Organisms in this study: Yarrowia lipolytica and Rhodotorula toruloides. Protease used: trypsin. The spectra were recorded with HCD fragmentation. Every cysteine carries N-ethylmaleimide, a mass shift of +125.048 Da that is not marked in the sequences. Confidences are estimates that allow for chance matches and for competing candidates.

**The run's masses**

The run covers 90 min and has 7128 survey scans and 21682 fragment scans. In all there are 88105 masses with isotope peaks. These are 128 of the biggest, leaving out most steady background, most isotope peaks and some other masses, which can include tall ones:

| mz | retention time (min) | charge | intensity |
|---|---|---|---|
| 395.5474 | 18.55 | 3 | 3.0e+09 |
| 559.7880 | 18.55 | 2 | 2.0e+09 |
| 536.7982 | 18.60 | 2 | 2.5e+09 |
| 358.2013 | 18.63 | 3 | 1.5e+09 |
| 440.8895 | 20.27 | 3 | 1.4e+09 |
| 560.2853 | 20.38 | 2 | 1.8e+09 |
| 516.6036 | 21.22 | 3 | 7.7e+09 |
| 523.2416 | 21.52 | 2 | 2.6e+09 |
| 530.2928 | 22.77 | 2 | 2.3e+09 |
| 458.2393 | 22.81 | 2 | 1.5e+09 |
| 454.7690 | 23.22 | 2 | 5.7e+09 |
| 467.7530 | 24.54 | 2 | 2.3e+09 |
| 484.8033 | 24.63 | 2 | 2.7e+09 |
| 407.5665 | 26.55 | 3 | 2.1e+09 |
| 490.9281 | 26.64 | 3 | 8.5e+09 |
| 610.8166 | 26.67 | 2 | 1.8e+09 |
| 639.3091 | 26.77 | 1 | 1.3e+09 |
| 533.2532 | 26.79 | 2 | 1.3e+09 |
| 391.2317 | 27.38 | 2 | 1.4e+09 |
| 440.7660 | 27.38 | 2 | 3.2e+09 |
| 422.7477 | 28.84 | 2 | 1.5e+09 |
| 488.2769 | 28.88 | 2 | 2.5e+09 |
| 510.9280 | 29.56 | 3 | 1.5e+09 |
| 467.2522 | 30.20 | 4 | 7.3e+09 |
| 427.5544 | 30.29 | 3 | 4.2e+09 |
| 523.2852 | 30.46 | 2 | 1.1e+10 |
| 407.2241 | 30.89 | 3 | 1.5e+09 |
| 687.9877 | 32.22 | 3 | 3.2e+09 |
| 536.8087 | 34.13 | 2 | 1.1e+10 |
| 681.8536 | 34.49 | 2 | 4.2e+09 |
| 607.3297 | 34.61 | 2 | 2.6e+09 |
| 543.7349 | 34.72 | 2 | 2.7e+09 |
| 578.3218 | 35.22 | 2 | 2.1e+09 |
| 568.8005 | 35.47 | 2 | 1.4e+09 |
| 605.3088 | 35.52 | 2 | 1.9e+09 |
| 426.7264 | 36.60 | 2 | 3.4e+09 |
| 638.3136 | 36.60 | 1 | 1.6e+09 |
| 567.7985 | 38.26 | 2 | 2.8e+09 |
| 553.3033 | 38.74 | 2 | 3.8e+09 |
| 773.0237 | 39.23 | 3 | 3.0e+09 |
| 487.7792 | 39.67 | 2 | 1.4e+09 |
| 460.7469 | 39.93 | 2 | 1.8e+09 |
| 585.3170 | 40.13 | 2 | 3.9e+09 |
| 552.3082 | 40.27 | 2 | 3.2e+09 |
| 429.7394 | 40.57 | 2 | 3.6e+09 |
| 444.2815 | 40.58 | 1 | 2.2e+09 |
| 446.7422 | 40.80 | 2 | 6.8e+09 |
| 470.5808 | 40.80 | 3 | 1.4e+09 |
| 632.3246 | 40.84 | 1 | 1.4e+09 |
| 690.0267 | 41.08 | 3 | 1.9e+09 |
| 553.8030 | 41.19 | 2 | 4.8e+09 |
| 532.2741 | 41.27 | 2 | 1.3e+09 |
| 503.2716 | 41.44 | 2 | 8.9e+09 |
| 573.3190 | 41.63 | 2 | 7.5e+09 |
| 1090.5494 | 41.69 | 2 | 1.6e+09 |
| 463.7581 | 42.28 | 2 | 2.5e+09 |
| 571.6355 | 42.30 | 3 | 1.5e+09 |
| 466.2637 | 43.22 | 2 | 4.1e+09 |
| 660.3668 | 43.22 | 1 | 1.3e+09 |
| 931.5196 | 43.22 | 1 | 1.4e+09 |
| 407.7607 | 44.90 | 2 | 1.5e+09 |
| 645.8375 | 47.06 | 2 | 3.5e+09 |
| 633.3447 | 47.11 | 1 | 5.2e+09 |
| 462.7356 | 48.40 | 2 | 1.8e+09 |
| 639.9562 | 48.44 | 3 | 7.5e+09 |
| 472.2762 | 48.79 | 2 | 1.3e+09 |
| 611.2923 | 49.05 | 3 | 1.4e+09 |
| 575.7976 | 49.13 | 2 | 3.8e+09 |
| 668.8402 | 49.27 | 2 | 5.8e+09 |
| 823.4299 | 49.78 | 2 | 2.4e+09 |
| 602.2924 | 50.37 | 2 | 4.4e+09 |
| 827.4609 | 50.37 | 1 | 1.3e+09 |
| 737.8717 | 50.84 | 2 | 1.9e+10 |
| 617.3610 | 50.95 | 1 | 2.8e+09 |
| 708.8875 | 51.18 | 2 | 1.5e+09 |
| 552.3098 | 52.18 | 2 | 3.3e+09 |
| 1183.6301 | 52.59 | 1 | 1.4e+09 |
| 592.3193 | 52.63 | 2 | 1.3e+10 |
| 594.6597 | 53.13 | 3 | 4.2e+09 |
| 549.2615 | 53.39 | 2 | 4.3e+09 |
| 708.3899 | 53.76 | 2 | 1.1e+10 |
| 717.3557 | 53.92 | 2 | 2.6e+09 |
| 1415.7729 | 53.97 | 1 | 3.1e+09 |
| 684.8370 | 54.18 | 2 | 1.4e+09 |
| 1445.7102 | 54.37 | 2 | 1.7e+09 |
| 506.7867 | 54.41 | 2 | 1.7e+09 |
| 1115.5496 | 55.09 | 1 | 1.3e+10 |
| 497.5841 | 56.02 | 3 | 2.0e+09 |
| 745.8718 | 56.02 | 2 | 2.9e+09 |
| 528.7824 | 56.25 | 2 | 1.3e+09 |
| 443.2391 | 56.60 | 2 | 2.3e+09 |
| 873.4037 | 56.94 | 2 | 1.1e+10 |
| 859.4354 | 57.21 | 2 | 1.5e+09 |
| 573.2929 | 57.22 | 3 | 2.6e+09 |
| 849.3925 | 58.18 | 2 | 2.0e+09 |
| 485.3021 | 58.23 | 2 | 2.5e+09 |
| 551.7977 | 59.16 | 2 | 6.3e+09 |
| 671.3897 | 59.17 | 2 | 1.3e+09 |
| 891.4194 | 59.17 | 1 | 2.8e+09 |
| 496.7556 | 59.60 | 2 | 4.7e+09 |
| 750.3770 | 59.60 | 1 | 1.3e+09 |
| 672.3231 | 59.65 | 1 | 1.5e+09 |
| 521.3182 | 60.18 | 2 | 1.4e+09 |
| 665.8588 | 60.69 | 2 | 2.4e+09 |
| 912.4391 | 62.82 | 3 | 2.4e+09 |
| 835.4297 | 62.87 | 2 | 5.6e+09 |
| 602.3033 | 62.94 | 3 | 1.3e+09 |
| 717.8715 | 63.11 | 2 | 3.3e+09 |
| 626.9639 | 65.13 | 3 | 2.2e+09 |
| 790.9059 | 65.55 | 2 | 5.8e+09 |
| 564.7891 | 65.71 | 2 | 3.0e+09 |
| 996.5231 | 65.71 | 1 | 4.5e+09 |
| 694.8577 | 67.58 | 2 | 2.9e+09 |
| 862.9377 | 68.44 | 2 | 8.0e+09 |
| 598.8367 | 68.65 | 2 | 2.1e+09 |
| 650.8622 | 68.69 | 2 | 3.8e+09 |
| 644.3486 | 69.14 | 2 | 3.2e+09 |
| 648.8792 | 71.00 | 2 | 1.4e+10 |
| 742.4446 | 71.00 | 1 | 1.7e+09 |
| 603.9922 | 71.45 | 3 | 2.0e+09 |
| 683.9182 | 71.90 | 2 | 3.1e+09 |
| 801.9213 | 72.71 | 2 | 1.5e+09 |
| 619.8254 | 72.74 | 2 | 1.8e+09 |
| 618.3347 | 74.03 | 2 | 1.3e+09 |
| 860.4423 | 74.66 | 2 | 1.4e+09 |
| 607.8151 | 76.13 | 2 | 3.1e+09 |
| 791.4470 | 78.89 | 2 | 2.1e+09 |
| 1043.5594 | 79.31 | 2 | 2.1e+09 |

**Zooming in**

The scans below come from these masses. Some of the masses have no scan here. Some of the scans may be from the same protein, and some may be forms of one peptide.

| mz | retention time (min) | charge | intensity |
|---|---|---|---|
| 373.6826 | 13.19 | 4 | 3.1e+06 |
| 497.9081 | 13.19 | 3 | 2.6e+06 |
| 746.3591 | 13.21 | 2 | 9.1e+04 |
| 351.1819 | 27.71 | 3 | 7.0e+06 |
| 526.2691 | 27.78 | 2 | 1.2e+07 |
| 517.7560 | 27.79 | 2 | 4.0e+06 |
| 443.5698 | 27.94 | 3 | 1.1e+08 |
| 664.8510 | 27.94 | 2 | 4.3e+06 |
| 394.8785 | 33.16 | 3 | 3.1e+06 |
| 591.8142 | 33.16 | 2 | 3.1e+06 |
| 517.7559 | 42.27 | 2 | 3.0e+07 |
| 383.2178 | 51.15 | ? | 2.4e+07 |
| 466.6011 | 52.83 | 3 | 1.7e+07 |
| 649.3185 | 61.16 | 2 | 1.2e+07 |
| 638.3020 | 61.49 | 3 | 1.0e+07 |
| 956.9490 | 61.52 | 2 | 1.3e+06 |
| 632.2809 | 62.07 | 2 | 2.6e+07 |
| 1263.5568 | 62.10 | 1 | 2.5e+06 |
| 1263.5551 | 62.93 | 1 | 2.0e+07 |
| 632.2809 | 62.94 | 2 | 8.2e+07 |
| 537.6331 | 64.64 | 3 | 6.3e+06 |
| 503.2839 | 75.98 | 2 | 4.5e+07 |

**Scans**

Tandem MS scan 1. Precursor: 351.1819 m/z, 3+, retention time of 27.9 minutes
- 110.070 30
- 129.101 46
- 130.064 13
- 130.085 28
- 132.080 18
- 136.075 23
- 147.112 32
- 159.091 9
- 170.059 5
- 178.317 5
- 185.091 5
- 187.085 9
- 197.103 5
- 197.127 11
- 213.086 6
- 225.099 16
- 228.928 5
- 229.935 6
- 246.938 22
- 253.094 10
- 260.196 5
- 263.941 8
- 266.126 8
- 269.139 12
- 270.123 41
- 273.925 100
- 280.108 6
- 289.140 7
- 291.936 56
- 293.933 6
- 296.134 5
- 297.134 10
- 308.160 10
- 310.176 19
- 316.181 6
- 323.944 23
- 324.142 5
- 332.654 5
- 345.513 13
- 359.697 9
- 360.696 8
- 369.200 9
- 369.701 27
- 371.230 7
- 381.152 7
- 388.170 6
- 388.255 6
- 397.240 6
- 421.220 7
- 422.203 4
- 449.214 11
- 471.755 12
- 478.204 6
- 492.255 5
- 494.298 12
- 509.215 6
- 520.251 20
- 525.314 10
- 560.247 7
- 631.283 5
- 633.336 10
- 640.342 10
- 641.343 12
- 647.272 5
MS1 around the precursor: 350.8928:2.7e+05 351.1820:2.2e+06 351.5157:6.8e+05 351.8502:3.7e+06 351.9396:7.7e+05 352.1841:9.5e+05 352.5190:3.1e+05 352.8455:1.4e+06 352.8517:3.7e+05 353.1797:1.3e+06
Candidates: {"QWPDHQLK": 0.99}
Protein: Short-chain dehydrogenase/reductase SDR family protein (FGENESH: predicted gene_7.225, A0A0K3CE12)
Matched peaks: 147.11 [y1] | 260.20 [y2] | 388.26 [y3] | 525.31 [y4] | 640.34 [y5] | 369.20 [y6 2+] | 129.10 [y1-H2O] | 130.09 [y1-NH3] | 371.23 [y3-NH3] | 297.13 [b2-H2O] | 509.22 [b4-H2O] | 381.15 [int(DHQ)] | 478.20 [int(PDHQ)] | 110.07 [H immonium] | 159.09 [W immonium]

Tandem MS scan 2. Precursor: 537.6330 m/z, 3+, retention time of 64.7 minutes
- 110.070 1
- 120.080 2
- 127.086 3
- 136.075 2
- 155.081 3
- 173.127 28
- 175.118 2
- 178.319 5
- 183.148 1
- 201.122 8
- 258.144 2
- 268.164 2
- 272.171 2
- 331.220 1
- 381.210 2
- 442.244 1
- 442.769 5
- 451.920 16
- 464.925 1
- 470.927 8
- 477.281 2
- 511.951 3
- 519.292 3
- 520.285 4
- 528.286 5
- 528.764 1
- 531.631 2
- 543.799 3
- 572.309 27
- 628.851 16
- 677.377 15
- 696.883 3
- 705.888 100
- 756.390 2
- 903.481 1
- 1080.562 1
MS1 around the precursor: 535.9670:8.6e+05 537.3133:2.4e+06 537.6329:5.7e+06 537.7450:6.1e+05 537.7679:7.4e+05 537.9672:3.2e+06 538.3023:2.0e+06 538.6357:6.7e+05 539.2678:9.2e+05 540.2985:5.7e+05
Candidates: {"SLGPLGSDLLTPERR": 0.99}
Protein: Proteophosphoglycan ppg4 (FGENESH: predicted gene_1.511, A0A0K3C826)
Matched peaks: 175.12 [y1] | 331.22 [y2] | 442.77 [y7 2+] | 543.80 [y9 2+] | 572.31 [y10 2+] | 628.85 [y11 2+] | 677.38 [y12 2+] | 451.92 [y12 3+] | 705.89 [y13 2+] | 470.93 [y13 3+] | 201.12 [b2] | 258.14 [b3] | 696.88 [y13-H2O 2+] | 173.13 [a2] | 531.63 [precursor-H2O 3+] | 127.09 [int(GP-CO)] | 155.08 [int(GP)] | 268.16 [int(LGP)]

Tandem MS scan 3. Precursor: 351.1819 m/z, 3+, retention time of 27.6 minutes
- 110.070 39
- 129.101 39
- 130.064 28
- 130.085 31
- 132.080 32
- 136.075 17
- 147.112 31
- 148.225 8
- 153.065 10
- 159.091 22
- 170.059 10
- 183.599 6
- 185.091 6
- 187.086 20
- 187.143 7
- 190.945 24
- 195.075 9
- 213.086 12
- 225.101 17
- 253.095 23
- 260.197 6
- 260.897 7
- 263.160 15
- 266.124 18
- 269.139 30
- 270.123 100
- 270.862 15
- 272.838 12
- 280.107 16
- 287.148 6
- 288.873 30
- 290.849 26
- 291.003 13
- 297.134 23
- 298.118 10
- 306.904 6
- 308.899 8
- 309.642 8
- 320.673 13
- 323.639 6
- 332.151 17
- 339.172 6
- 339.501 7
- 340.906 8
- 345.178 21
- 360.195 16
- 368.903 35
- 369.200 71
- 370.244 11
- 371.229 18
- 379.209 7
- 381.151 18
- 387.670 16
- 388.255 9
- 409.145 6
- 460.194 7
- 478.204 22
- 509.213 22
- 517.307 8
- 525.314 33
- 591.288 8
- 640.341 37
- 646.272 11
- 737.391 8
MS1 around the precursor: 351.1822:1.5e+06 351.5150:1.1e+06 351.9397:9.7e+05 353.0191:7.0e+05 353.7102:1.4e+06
Same precursor as scan 1 and at about the same time. The peaks in common include that scan's y1, y2, y3, y4, y5 and y6 2+.
Candidates: {"QWPDHQLK": 0.99}
Protein: Short-chain dehydrogenase/reductase SDR family protein (FGENESH: predicted gene_7.225, A0A0K3CE12)
Matched peaks: 147.11 [y1] | 260.20 [y2] | 388.26 [y3] | 525.31 [y4] | 263.16 [y4 2+] | 640.34 [y5] | 320.67 [y5 2+] | 737.39 [y6] | 369.20 [y6 2+] | 129.10 [y1-H2O] | 130.09 [y1-NH3] | 370.24 [y3-H2O] | 371.23 [y3-NH3] | 360.20 [y6-H2O 2+] | 297.13 [b2-H2O] | 298.12 [b2-NH3] | 509.21 [b4-H2O] | 646.27 [b5-H2O] | 323.64 [b5-H2O 2+] | 387.67 [b6-H2O 2+] | 287.15 [a2] | 345.18 [precursor-H2O 3+] | 379.21 [int(HQL)] | 381.15 [int(DHQ)] | 478.20 [int(PDHQ)] | 591.29 [int(PDHQL)] | 110.07 [H immonium] | 159.09 [W immonium]

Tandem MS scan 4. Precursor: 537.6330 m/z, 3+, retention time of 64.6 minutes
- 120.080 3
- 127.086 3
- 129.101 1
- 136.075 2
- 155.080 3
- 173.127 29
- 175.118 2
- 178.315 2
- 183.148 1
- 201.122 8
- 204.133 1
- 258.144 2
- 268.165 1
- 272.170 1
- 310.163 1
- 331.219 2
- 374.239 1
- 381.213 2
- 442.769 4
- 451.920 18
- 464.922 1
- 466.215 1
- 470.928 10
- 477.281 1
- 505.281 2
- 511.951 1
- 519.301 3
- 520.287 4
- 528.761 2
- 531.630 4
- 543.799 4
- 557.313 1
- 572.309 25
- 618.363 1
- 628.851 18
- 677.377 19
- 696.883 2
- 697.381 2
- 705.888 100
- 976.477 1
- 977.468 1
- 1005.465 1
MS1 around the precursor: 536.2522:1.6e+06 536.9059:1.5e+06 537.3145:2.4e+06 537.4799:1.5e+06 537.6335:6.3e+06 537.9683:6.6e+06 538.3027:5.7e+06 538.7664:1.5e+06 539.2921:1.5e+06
Same precursor as scan 2 and at about the same time. The peaks in common include that scan's y7 2+, y9 2+, y10 2+, y11 2+, y12 2+, y12 3+, y13 2+ and y13 3+.
Candidates: {"SLGPLGSDLLTPERR": 0.99}
Protein: Proteophosphoglycan ppg4 (FGENESH: predicted gene_1.511, A0A0K3C826)
Matched peaks: 175.12 [y1] | 331.22 [y2] | 557.31 [y4] | 442.77 [y7 2+] | 543.80 [y9 2+] | 572.31 [y10 2+] | 628.85 [y11 2+] | 677.38 [y12 2+] | 451.92 [y12 3+] | 705.89 [y13 2+] | 470.93 [y13 3+] | 201.12 [b2] | 258.14 [b3] | 696.88 [y13-H2O 2+] | 697.38 [y13-NH3 2+] | 173.13 [a2] | 531.63 [precursor-H2O 3+] | 127.09 [int(GP-CO)] | 155.08 [int(GP)] | 268.17 [int(LGP)]

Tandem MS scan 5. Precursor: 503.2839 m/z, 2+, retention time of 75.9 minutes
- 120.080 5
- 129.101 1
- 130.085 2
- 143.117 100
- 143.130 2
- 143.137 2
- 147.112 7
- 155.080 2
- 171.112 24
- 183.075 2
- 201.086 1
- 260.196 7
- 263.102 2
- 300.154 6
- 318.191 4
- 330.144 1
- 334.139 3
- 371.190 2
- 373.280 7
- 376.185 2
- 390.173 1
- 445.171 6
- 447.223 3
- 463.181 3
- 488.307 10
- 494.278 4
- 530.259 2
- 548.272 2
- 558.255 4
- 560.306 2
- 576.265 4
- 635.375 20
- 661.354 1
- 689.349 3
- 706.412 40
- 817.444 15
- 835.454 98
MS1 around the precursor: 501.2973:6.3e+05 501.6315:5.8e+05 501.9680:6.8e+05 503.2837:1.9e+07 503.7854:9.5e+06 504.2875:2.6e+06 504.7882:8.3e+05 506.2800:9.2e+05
Candidates: {"GIEAFDLLK": 0.99}
Protein: Chaperone regulator (FGENESH: predicted gene_3.53, A0A0K3CEW6)
Matched peaks: 147.11 [y1] | 260.20 [y2] | 373.28 [y3] | 488.31 [y4] | 635.38 [y5] | 318.19 [y5 2+] | 706.41 [y6] | 835.45 [y7] | 171.11 [b2] | 300.15 [b3] | 371.19 [b4] | 129.10 [y1-H2O] | 130.09 [y1-NH3] | 817.44 [y7-H2O] | 143.12 [a2] | 494.28 [precursor-H2O 2+] | 183.08 [int(EA-H2O)] | 201.09 [int(EA)] | 263.10 [int(FD)] | 334.14 [int(AFD)] | 376.19 [int(FDL)] | 447.22 [int(AFDL)] | 463.18 [int(EAFD)] | 120.08 [F immonium]

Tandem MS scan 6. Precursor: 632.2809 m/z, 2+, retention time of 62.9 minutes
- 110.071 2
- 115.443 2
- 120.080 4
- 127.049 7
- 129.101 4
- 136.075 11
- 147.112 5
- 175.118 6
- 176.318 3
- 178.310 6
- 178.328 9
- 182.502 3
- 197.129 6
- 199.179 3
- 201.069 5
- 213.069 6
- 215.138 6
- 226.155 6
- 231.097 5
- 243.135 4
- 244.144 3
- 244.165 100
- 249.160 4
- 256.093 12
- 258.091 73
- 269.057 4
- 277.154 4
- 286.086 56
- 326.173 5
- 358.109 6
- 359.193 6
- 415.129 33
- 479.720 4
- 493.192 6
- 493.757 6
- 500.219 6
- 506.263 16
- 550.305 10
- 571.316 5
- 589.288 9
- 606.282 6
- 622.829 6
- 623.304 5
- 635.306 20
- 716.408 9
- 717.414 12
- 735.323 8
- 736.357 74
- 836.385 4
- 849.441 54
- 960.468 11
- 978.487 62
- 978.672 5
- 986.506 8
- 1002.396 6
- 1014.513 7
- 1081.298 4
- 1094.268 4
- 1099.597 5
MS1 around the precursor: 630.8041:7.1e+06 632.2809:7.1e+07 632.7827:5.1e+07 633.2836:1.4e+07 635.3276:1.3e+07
Candidates: {"GCELTEFDPK": 0.99}
Protein: DUF866-domain-containing protein (AAT19DRAFT_13799, A0A2T0A9S7)
Matched peaks: 147.11 [y1] | 244.17 [y2] | 359.19 [y3] | 506.26 [y4] | 635.31 [y5] | 736.36 [y6] | 849.44 [y7] | 978.49 [y8] | 286.09 [b2] | 415.13 [b3] | 129.10 [y1-H2O] | 226.16 [y2-H2O] | 960.47 [y8-H2O] | 1002.40 [b8-H2O] | 258.09 [a2] | 197.13 [int(LT-H2O)] | 215.14 [int(LT)] | 231.10 [int(TE)] | 243.14 [int(EL)] | 358.11 [int(CE)] | 493.19 [int(TEFD)] | 120.08 [F immonium]

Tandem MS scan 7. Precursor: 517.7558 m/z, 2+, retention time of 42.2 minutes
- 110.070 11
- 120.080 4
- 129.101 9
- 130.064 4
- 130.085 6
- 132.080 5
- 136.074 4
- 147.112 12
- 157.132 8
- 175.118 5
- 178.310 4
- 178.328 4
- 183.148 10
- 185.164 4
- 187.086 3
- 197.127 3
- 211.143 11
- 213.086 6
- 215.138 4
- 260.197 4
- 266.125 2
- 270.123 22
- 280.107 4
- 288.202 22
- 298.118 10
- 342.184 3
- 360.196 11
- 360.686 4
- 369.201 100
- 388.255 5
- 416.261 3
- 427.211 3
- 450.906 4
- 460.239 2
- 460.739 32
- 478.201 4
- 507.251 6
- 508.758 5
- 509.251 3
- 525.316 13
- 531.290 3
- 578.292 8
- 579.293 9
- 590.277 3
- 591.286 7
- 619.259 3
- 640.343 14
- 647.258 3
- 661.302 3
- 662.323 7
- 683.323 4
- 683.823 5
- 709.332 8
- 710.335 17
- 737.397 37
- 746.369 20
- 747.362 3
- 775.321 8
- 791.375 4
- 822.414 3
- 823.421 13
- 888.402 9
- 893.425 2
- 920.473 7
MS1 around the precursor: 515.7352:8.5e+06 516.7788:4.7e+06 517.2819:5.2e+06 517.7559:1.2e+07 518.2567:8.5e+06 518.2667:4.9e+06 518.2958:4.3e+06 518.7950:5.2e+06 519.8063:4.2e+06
Compared with scan 1, the neutral mass is about 17.03 Da lighter. Recurring here: that scan's y1, y2, y3, y4, y5 and y6 2+.
Candidates: {"(pyro)-QWPDHQLK": 0.99}
Protein: Short-chain dehydrogenase/reductase SDR family protein (FGENESH: predicted gene_7.225, A0A0K3CE12)
Matched peaks: 147.11 [y1] | 260.20 [y2] | 388.26 [y3] | 525.32 [y4] | 640.34 [y5] | 737.40 [y6] | 369.20 [y6 2+] | 298.12 [b2] | 647.26 [b5] | 775.32 [b6] | 888.40 [b7] | 129.10 [y1-H2O] | 130.09 [y1-NH3] | 360.20 [y6-H2O 2+] | 360.69 [y6-NH3 2+] | 280.11 [b2-H2O] | 270.12 [a2] | 619.26 [a5] | 508.76 [precursor-H2O 2+] | 509.25 [precursor-NH3 2+] | 213.09 [int(PD)] | 266.13 [int(HQ)] | 591.29 [int(PDHQL)] | 110.07 [H immonium]

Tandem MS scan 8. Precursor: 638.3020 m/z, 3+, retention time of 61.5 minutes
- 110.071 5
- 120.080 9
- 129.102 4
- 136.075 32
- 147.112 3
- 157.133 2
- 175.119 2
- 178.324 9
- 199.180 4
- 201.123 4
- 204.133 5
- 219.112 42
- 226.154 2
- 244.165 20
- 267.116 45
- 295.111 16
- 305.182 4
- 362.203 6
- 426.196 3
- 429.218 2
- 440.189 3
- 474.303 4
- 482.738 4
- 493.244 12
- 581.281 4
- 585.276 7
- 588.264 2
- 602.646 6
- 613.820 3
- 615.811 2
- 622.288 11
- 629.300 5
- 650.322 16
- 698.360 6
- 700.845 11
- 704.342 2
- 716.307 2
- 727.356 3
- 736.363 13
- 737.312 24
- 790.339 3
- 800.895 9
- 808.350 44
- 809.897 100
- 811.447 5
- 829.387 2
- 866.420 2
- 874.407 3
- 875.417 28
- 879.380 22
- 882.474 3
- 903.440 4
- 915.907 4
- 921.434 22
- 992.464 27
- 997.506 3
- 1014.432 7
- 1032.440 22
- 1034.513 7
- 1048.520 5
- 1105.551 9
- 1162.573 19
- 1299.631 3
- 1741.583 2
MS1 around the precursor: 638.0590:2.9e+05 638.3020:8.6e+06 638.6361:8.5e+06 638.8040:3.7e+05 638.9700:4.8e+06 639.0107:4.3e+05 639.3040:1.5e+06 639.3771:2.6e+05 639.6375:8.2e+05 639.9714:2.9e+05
Candidates: {"YMFATHGAILADEMGTGK": 0.99}
Protein: BY PROTMAP: gi|472583352|gb|EMS20995.1| SNF3 family helicase/atpase [Rhodosporidium toruloides NP11] gi|647401772|emb|CDR48127.1| RHTO0S16e01838g1_1 [Rhodosporidium toruloides] (FGENESH: predicted gene_2.250, A0A0K3C9L0)
Matched peaks: 147.11 [y1] | 204.13 [y2] | 305.18 [y3] | 362.20 [y4] | 493.24 [y5] | 622.29 [y6] | 737.31 [y7] | 921.43 [y9] | 1034.51 [y10] | 1162.57 [y12] | 1299.63 [y13] | 650.32 [y13 2+] | 700.85 [y14 2+] | 736.36 [y15 2+] | 809.90 [y16 2+] | 875.42 [y17 2+] | 295.11 [b2] | 808.35 [b7] | 879.38 [b8] | 440.19 [b8 2+] | 992.46 [b9] | 1105.55 [b10] | 129.10 [y1-H2O] | 727.36 [y15-H2O 2+] | 800.90 [y16-H2O 2+] | 866.42 [y17-H2O 2+] | 790.34 [b7-H2O] | 267.12 [a2] | 219.11 [int(FA)] | 110.07 [H immonium] | 120.08 [F immonium] | 136.08 [Y immonium]

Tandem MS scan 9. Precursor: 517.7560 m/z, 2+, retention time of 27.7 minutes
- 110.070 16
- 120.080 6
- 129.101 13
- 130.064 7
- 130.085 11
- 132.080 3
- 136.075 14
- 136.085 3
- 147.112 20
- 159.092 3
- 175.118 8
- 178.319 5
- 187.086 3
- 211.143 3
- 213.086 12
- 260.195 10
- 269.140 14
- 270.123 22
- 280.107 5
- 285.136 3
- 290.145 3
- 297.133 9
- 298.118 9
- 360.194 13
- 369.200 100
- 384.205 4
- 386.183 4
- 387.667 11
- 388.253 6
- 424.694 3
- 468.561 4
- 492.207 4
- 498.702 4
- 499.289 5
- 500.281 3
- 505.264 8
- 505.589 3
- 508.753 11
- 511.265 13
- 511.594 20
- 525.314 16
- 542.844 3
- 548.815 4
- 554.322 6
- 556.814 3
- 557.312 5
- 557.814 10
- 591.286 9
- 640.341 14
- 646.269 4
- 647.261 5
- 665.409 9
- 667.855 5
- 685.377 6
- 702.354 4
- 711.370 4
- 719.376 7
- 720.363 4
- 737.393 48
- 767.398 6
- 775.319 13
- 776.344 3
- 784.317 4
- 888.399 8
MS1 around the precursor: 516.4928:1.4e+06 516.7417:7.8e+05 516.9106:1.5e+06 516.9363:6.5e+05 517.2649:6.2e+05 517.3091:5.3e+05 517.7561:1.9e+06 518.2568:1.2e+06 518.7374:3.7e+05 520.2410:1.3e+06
Same precursor as scan 7, but 15 min earlier. Recurring here: scan 7's b7, y1, y2, y3, y4, y5, y6 and y6 2+.
Candidates: {"(pyro)-QWPDHQLK": 0.99}
Protein: Short-chain dehydrogenase/reductase SDR family protein (FGENESH: predicted gene_7.225, A0A0K3CE12)
Matched peaks: 147.11 [y1] | 260.20 [y2] | 388.25 [y3] | 525.31 [y4] | 640.34 [y5] | 737.39 [y6] | 369.20 [y6 2+] | 298.12 [b2] | 647.26 [b5] | 775.32 [b6] | 888.40 [b7] | 129.10 [y1-H2O] | 130.09 [y1-NH3] | 719.38 [y6-H2O] | 720.36 [y6-NH3] | 360.19 [y6-H2O 2+] | 280.11 [b2-H2O] | 270.12 [a2] | 508.75 [precursor-H2O 2+] | 213.09 [int(PD)] | 591.29 [int(PDHQL)] | 110.07 [H immonium] | 159.09 [W immonium]

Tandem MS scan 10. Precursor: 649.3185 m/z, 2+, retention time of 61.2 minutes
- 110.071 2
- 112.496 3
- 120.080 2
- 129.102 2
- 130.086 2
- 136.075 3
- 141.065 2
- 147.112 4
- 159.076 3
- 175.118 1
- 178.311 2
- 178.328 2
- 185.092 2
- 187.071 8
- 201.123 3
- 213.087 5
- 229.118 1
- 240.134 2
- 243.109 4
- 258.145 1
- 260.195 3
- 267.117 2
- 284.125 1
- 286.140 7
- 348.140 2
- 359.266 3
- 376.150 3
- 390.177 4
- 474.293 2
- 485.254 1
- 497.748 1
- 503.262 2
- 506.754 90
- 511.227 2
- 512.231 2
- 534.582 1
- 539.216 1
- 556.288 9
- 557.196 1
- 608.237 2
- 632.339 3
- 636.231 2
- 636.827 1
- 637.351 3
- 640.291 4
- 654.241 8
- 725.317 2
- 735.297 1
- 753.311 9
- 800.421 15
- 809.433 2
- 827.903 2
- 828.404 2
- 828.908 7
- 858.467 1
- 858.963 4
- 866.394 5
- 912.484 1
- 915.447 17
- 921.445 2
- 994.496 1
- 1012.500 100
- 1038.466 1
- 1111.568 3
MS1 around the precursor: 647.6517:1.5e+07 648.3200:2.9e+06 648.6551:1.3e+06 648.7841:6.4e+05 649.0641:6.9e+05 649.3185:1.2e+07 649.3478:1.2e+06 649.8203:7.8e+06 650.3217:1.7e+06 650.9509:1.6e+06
Candidates: {"ADVPDYYDVIK": 0.99}
Protein: BY PROTMAP: gi|472583042|gb|EMS20704.1| transcriptional activator SPT7 [Rhodosporidium toruloides NP11] gi|647396623|emb|CDR39062.1| RHTO0S04e00430g1_1 [Rhodosporidium toruloides] (FGENESH: predicted gene_9.338, A0A0K3CPL5)
Matched peaks: 147.11 [y1] | 260.20 [y2] | 359.27 [y3] | 474.29 [y4] | 637.35 [y5] | 800.42 [y6] | 915.45 [y7] | 1012.50 [y8] | 506.75 [y8 2+] | 1111.57 [y9] | 556.29 [y9 2+] | 187.07 [b2] | 286.14 [b3] | 129.10 [y1-H2O] | 130.09 [y1-NH3] | 994.50 [y8-H2O] | 497.75 [y8-H2O 2+] | 159.08 [a2] | 258.15 [a3] | 185.09 [int(PD-CO)] | 213.09 [int(PD)] | 376.15 [int(PDY)] | 539.22 [int(PDYY)] | 654.24 [int(PDYYD)] | 753.31 [int(PDYYDV)] | 136.08 [Y immonium]

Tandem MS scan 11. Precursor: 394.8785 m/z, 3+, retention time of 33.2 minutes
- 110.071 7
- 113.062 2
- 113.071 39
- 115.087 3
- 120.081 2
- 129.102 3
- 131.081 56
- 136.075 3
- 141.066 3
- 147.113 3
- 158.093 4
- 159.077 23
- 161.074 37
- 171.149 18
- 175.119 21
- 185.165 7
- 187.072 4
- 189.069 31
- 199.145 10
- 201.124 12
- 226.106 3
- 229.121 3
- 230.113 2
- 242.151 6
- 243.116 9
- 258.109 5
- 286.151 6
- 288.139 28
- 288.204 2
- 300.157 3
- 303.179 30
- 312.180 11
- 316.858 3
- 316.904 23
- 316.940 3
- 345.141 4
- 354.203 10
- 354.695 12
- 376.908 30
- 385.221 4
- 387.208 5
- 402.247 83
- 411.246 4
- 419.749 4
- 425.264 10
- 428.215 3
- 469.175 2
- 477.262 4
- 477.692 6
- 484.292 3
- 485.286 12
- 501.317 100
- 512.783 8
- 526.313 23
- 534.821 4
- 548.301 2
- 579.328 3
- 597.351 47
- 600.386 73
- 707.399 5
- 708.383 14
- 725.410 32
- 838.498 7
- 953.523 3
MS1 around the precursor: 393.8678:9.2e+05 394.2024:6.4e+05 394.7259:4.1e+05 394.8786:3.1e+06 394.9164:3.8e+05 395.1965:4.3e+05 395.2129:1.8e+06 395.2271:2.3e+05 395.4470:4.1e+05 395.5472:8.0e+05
Candidates: {"SAADIQATLHR": 0.99}
Protein: Mitochondrial protein (FGENESH: predicted gene_6.68, A0A0K3CFL5)
Matched peaks: 175.12 [y1] | 312.18 [y2] | 425.26 [y3] | 526.31 [y4] | 597.35 [y5] | 725.41 [y6] | 838.50 [y7] | 419.75 [y7 2+] | 953.52 [y8] | 477.26 [y8 2+] | 512.78 [y9 2+] | 548.30 [y10 2+] | 159.08 [b2] | 230.11 [b3] | 345.14 [b4] | 158.09 [y1-NH3] | 707.40 [y6-H2O] | 708.38 [y6-NH3] | 354.20 [y6-H2O 2+] | 354.70 [y6-NH3 2+] | 141.07 [b2-H2O] | 131.08 [a2] | 258.11 [int(AAD)] | 300.16 [int(ADI)] | 428.22 [int(ADIQ)] | 110.07 [H immonium]
Probably co-isolated: GMVVVGAR, 2+, precursor 394.73. Ions: 189.07 [b2] | 288.14 [b3] | 303.18 [y3] | 387.21 [b4] | 402.25 [y4] | 501.32 [y5] | 600.39 [y6]

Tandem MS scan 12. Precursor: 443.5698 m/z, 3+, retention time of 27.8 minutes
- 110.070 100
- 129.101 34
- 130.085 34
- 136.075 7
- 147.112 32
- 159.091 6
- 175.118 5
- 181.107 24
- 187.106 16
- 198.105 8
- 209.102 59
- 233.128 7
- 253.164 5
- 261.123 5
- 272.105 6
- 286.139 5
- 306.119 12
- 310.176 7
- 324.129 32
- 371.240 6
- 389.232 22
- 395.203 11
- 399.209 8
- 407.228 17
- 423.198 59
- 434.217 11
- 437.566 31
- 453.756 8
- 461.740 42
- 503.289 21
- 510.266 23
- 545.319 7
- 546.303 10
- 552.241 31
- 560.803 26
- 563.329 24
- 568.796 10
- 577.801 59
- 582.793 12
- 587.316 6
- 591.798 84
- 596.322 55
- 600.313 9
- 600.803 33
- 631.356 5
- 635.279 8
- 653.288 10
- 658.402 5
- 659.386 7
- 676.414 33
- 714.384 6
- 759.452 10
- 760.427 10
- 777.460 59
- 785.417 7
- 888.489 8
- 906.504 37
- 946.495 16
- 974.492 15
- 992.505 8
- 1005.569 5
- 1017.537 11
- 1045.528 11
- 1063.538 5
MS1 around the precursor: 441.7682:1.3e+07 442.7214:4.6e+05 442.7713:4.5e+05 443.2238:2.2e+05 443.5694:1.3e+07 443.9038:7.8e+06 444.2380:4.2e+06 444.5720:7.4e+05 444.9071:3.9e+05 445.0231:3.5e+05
Candidates: {"HADVETLRPYK": 0.99}
Protein: SUI1 domain-containing protein (FGENESH: predicted gene_13.81, A0A0K3CPL3)
Matched peaks: 147.11 [y1] | 310.18 [y2] | 407.23 [y3] | 563.33 [y4] | 676.41 [y5] | 777.46 [y6] | 389.23 [y6 2+] | 906.50 [y7] | 453.76 [y7 2+] | 1005.57 [y8] | 503.29 [y8 2+] | 560.80 [y9 2+] | 596.32 [y10 2+] | 209.10 [b2] | 324.13 [b3] | 423.20 [b4] | 552.24 [b5] | 653.29 [b6] | 461.74 [b8 2+] | 510.27 [b9 2+] | 591.80 [b10 2+] | 129.10 [y1-H2O] | 130.09 [y1-NH3] | 545.32 [y4-H2O] | 546.30 [y4-NH3] | 659.39 [y5-NH3] | 759.45 [y6-H2O] | 760.43 [y6-NH3] | 888.49 [y7-H2O] | 587.32 [y10-H2O 2+] | 306.12 [b3-H2O] | 635.28 [b6-H2O] | 582.79 [b10-H2O 2+] | 181.11 [a2] | 395.20 [a4] | 437.57 [precursor-H2O 3+] | 233.13 [int(PY-CO)] | 261.12 [int(PY)] | 286.14 [int(ADV)] | 371.24 [int(TLR)] | 110.07 [H immonium] | 136.08 [Y immonium]

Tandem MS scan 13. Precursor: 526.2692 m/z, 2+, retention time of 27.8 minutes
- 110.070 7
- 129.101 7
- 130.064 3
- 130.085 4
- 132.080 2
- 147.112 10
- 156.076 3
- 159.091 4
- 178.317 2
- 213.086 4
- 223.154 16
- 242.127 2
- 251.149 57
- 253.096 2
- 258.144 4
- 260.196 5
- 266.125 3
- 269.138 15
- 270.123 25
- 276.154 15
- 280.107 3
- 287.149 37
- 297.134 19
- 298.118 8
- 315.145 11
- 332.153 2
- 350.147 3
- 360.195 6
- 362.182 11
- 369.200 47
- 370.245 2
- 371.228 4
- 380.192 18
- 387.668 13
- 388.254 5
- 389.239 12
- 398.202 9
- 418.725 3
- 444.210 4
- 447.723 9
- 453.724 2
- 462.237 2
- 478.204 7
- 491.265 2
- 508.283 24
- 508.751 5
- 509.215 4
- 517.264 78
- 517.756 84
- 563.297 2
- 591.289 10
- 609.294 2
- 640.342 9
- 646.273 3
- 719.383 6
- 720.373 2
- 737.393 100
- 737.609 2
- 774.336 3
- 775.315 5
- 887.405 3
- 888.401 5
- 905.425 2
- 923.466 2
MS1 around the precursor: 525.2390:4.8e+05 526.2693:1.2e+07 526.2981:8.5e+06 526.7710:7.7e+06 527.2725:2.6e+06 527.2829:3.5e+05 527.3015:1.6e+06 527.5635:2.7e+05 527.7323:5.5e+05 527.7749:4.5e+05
The same neutral mass as scan 1, at another charge and at about the same time. The peaks in common include that scan's y1, y2, y3, y5 and y6 2+.
Candidates: {"QWPDHQLK": 0.99}
Protein: Short-chain dehydrogenase/reductase SDR family protein (FGENESH: predicted gene_7.225, A0A0K3CE12)
Matched peaks: 147.11 [y1] | 260.20 [y2] | 388.25 [y3] | 640.34 [y5] | 737.39 [y6] | 369.20 [y6 2+] | 923.47 [y7] | 462.24 [y7 2+] | 315.15 [b2] | 905.43 [b7] | 129.10 [y1-H2O] | 130.09 [y1-NH3] | 370.25 [y3-H2O] | 371.23 [y3-NH3] | 508.28 [y4-NH3] | 719.38 [y6-H2O] | 720.37 [y6-NH3] | 360.20 [y6-H2O 2+] | 453.72 [y7-NH3 2+] | 297.13 [b2-H2O] | 298.12 [b2-NH3] | 509.22 [b4-H2O] | 646.27 [b5-H2O] | 774.34 [b6-H2O] | 775.32 [b6-NH3] | 387.67 [b6-H2O 2+] | 887.41 [b7-H2O] | 888.40 [b7-NH3] | 444.21 [b7-H2O 2+] | 287.15 [a2] | 517.26 [precursor-H2O 2+] | 517.76 [precursor-NH3 2+] | 213.09 [int(PD)] | 266.13 [int(HQ)] | 350.15 [int(PDH)] | 478.20 [int(PDHQ)] | 591.29 [int(PDHQL)] | 110.07 [H immonium] | 159.09 [W immonium]

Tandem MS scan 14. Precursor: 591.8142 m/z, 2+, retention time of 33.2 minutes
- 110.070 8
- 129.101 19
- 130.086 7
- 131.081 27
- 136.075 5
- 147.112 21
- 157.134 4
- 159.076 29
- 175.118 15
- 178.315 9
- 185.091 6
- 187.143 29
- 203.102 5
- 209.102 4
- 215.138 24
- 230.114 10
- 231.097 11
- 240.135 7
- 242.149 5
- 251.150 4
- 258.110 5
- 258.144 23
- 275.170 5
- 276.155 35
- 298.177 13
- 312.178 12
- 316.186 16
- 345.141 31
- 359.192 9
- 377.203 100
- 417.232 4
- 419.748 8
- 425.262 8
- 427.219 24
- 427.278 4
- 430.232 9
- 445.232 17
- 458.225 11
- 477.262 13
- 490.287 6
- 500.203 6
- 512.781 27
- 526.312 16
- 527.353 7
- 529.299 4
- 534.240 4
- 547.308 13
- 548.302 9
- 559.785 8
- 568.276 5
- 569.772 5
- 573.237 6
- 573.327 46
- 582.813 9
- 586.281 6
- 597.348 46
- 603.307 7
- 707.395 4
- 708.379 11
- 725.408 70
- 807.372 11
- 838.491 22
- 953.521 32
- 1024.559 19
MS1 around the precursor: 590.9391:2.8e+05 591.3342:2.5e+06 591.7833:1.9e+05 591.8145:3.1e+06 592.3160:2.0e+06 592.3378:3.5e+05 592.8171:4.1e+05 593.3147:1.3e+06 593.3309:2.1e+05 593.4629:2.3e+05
Same neutral mass as scan 11, at another charge and at about the same time. The peaks in common include scan 11's y5, y6, y7, y7 2+, y8, y8 2+, y9 2+ and y10 2+.
Candidates: {"SAADIQATLHR": 0.99}
Protein: Mitochondrial protein (FGENESH: predicted gene_6.68, A0A0K3CFL5)
Matched peaks: 175.12 [y1] | 312.18 [y2] | 425.26 [y3] | 526.31 [y4] | 597.35 [y5] | 725.41 [y6] | 838.49 [y7] | 419.75 [y7 2+] | 953.52 [y8] | 477.26 [y8 2+] | 1024.56 [y9] | 512.78 [y9 2+] | 548.30 [y10 2+] | 159.08 [b2] | 230.11 [b3] | 345.14 [b4] | 458.23 [b5] | 586.28 [b6] | 707.40 [y6-H2O] | 708.38 [y6-NH3] | 568.28 [b6-H2O] | 131.08 [a2] | 430.23 [a5] | 582.81 [precursor-H2O 2+] | 187.14 [int(TL-CO)] | 215.14 [int(TL)] | 242.15 [int(IQ)] | 251.15 [int(LH)] | 258.11 [int(AAD)] | 110.07 [H immonium]

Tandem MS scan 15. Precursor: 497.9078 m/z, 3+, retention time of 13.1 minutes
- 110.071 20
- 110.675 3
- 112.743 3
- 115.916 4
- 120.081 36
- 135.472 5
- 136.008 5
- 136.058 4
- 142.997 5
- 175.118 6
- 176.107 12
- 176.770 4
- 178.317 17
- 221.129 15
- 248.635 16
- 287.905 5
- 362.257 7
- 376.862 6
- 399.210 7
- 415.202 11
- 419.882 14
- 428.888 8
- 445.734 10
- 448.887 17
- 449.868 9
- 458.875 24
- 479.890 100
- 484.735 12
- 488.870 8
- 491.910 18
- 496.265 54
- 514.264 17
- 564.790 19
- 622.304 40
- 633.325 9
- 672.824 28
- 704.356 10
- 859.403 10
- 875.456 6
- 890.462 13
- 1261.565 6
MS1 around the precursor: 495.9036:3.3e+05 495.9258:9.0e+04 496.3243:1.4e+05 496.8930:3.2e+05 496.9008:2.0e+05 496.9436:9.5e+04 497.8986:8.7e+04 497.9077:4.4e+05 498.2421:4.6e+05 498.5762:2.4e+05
Candidates: {"FTDTHSVAHPSHR": 0.99}
Protein: SUI1 domain-containing protein (FGENESH: predicted gene_13.81, A0A0K3CPL3)
Matched peaks: 175.12 [y1] | 399.21 [y3] | 496.27 [y4] | 248.64 [y4 2+] | 633.33 [y5] | 704.36 [y6] | 890.46 [y8] | 445.73 [y8 2+] | 514.26 [y9 2+] | 564.79 [y10 2+] | 376.86 [y10 3+] | 622.30 [y11 2+] | 415.20 [y11 3+] | 672.82 [y12 2+] | 448.89 [y12 3+] | 859.40 [b8] | 221.13 [a2] | 491.91 [precursor-H2O 3+] | 110.07 [H immonium] | 120.08 [F immonium]

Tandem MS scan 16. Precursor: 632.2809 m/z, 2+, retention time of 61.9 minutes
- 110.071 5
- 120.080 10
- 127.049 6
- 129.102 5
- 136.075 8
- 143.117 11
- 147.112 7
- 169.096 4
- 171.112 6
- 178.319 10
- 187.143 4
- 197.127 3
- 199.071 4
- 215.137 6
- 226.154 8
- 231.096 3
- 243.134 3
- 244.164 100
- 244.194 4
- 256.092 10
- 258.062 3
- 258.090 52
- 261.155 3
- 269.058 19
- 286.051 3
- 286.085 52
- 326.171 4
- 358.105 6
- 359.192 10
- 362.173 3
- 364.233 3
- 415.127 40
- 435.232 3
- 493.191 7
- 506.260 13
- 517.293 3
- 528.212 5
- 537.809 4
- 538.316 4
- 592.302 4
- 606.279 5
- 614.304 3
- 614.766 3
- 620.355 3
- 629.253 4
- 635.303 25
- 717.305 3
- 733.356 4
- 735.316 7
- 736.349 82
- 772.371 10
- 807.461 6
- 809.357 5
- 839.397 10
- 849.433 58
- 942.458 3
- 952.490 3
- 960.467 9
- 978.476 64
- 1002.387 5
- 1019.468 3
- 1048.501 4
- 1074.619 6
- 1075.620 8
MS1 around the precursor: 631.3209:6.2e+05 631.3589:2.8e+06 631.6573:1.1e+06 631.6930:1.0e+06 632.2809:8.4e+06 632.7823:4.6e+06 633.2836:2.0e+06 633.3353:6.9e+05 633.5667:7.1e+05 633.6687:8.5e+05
Same precursor as scan 6. Shared peaks include scan 6's y1, y2, y3, y4, y5, y6, y7 and y8.
Candidates: {"GCELTEFDPK": 0.99}
Protein: DUF866-domain-containing protein (AAT19DRAFT_13799, A0A2T0A9S7)
Matched peaks: 147.11 [y1] | 244.16 [y2] | 359.19 [y3] | 506.26 [y4] | 635.30 [y5] | 736.35 [y6] | 849.43 [y7] | 978.48 [y8] | 286.09 [b2] | 415.13 [b3] | 528.21 [b4] | 629.25 [b5] | 129.10 [y1-H2O] | 226.15 [y2-H2O] | 960.47 [y8-H2O] | 1002.39 [b8-H2O] | 258.09 [a2] | 187.14 [int(LT-CO)] | 197.13 [int(LT-H2O)] | 215.14 [int(LT)] | 231.10 [int(TE)] | 243.13 [int(EL)] | 358.11 [int(CE)] | 493.19 [int(TEFD)] | 120.08 [F immonium]

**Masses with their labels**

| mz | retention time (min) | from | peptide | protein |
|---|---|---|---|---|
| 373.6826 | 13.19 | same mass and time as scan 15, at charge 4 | FTDTHSVAHPSHR | SUI1 domain-containing protein (A0A0K3CPL3) |
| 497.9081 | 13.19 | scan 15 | FTDTHSVAHPSHR | SUI1 domain-containing protein (A0A0K3CPL3) |
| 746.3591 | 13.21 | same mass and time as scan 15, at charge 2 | FTDTHSVAHPSHR | SUI1 domain-containing protein (A0A0K3CPL3) |
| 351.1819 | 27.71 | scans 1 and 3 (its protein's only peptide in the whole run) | QWPDHQLK | Short-chain dehydrogenase/reductase SDR family protein (A0A0K3CE12) (rests on one peptide) |
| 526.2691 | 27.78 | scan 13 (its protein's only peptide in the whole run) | QWPDHQLK | Short-chain dehydrogenase/reductase SDR family protein (A0A0K3CE12) (rests on one peptide) |
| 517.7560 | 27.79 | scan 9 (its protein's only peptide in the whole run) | (pyro)-QWPDHQLK | Short-chain dehydrogenase/reductase SDR family protein (A0A0K3CE12) (rests on one peptide) |
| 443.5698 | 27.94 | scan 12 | HADVETLRPYK | SUI1 domain-containing protein (A0A0K3CPL3) |
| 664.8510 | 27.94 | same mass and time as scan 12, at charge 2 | HADVETLRPYK | SUI1 domain-containing protein (A0A0K3CPL3) |
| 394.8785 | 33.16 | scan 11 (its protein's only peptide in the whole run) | SAADIQATLHR | Mitochondrial protein (A0A0K3CFL5) (rests on one peptide) |
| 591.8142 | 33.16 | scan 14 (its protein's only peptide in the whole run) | SAADIQATLHR | Mitochondrial protein (A0A0K3CFL5) (rests on one peptide) |
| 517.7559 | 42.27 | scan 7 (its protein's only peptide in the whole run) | (pyro)-QWPDHQLK | Short-chain dehydrogenase/reductase SDR family protein (A0A0K3CE12) (rests on one peptide) |
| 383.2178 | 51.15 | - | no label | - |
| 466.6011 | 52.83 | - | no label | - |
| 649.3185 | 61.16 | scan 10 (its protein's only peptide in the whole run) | ADVPDYYDVIK | BY PROTMAP: gi|472583042|gb|EMS20704.1| transcriptional activator SPT7 [Rhodosporidium toruloides NP11] gi|647396623|emb|CDR39062.1| RHTO0S04e00430g1_1 [Rhodosporidium toruloides] (A0A0K3CPL5) (rests on one peptide) |
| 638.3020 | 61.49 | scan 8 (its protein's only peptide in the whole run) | YMFATHGAILADEMGTGK | BY PROTMAP: gi|472583352|gb|EMS20995.1| SNF3 family helicase/atpase [Rhodosporidium toruloides NP11] gi|647401772|emb|CDR48127.1| RHTO0S16e01838g1_1 [Rhodosporidium toruloides] (A0A0K3C9L0) (rests on one peptide) |
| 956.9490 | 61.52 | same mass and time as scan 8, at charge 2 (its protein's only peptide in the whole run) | YMFATHGAILADEMGTGK | BY PROTMAP: gi|472583352|gb|EMS20995.1| SNF3 family helicase/atpase [Rhodosporidium toruloides NP11] gi|647401772|emb|CDR48127.1| RHTO0S16e01838g1_1 [Rhodosporidium toruloides] (A0A0K3C9L0) (rests on one peptide) |
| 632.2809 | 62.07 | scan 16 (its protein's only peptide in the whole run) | GCELTEFDPK | DUF866-domain-containing protein (A0A2T0A9S7) (rests on one peptide) |
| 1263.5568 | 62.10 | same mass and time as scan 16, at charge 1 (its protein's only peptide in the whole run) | GCELTEFDPK | DUF866-domain-containing protein (A0A2T0A9S7) (rests on one peptide) |
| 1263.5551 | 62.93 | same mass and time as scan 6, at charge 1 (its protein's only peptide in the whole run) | GCELTEFDPK | DUF866-domain-containing protein (A0A2T0A9S7) (rests on one peptide) |
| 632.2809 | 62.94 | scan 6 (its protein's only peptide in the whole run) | GCELTEFDPK | DUF866-domain-containing protein (A0A2T0A9S7) (rests on one peptide) |
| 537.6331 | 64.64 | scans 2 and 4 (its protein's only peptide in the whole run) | SLGPLGSDLLTPERR | Proteophosphoglycan ppg4 (A0A0K3C826) (rests on one peptide) |
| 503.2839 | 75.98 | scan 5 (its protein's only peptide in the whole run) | GIEAFDLLK | Chaperone regulator (A0A0K3CEW6) (rests on one peptide) |

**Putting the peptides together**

- Scans 12 and 15: 2 peptides of SUI1 domain-containing protein (FGENESH: predicted gene_13.81, A0A0K3CPL3). These scans cover residues 346-356 and 429-441 of its 623 residues.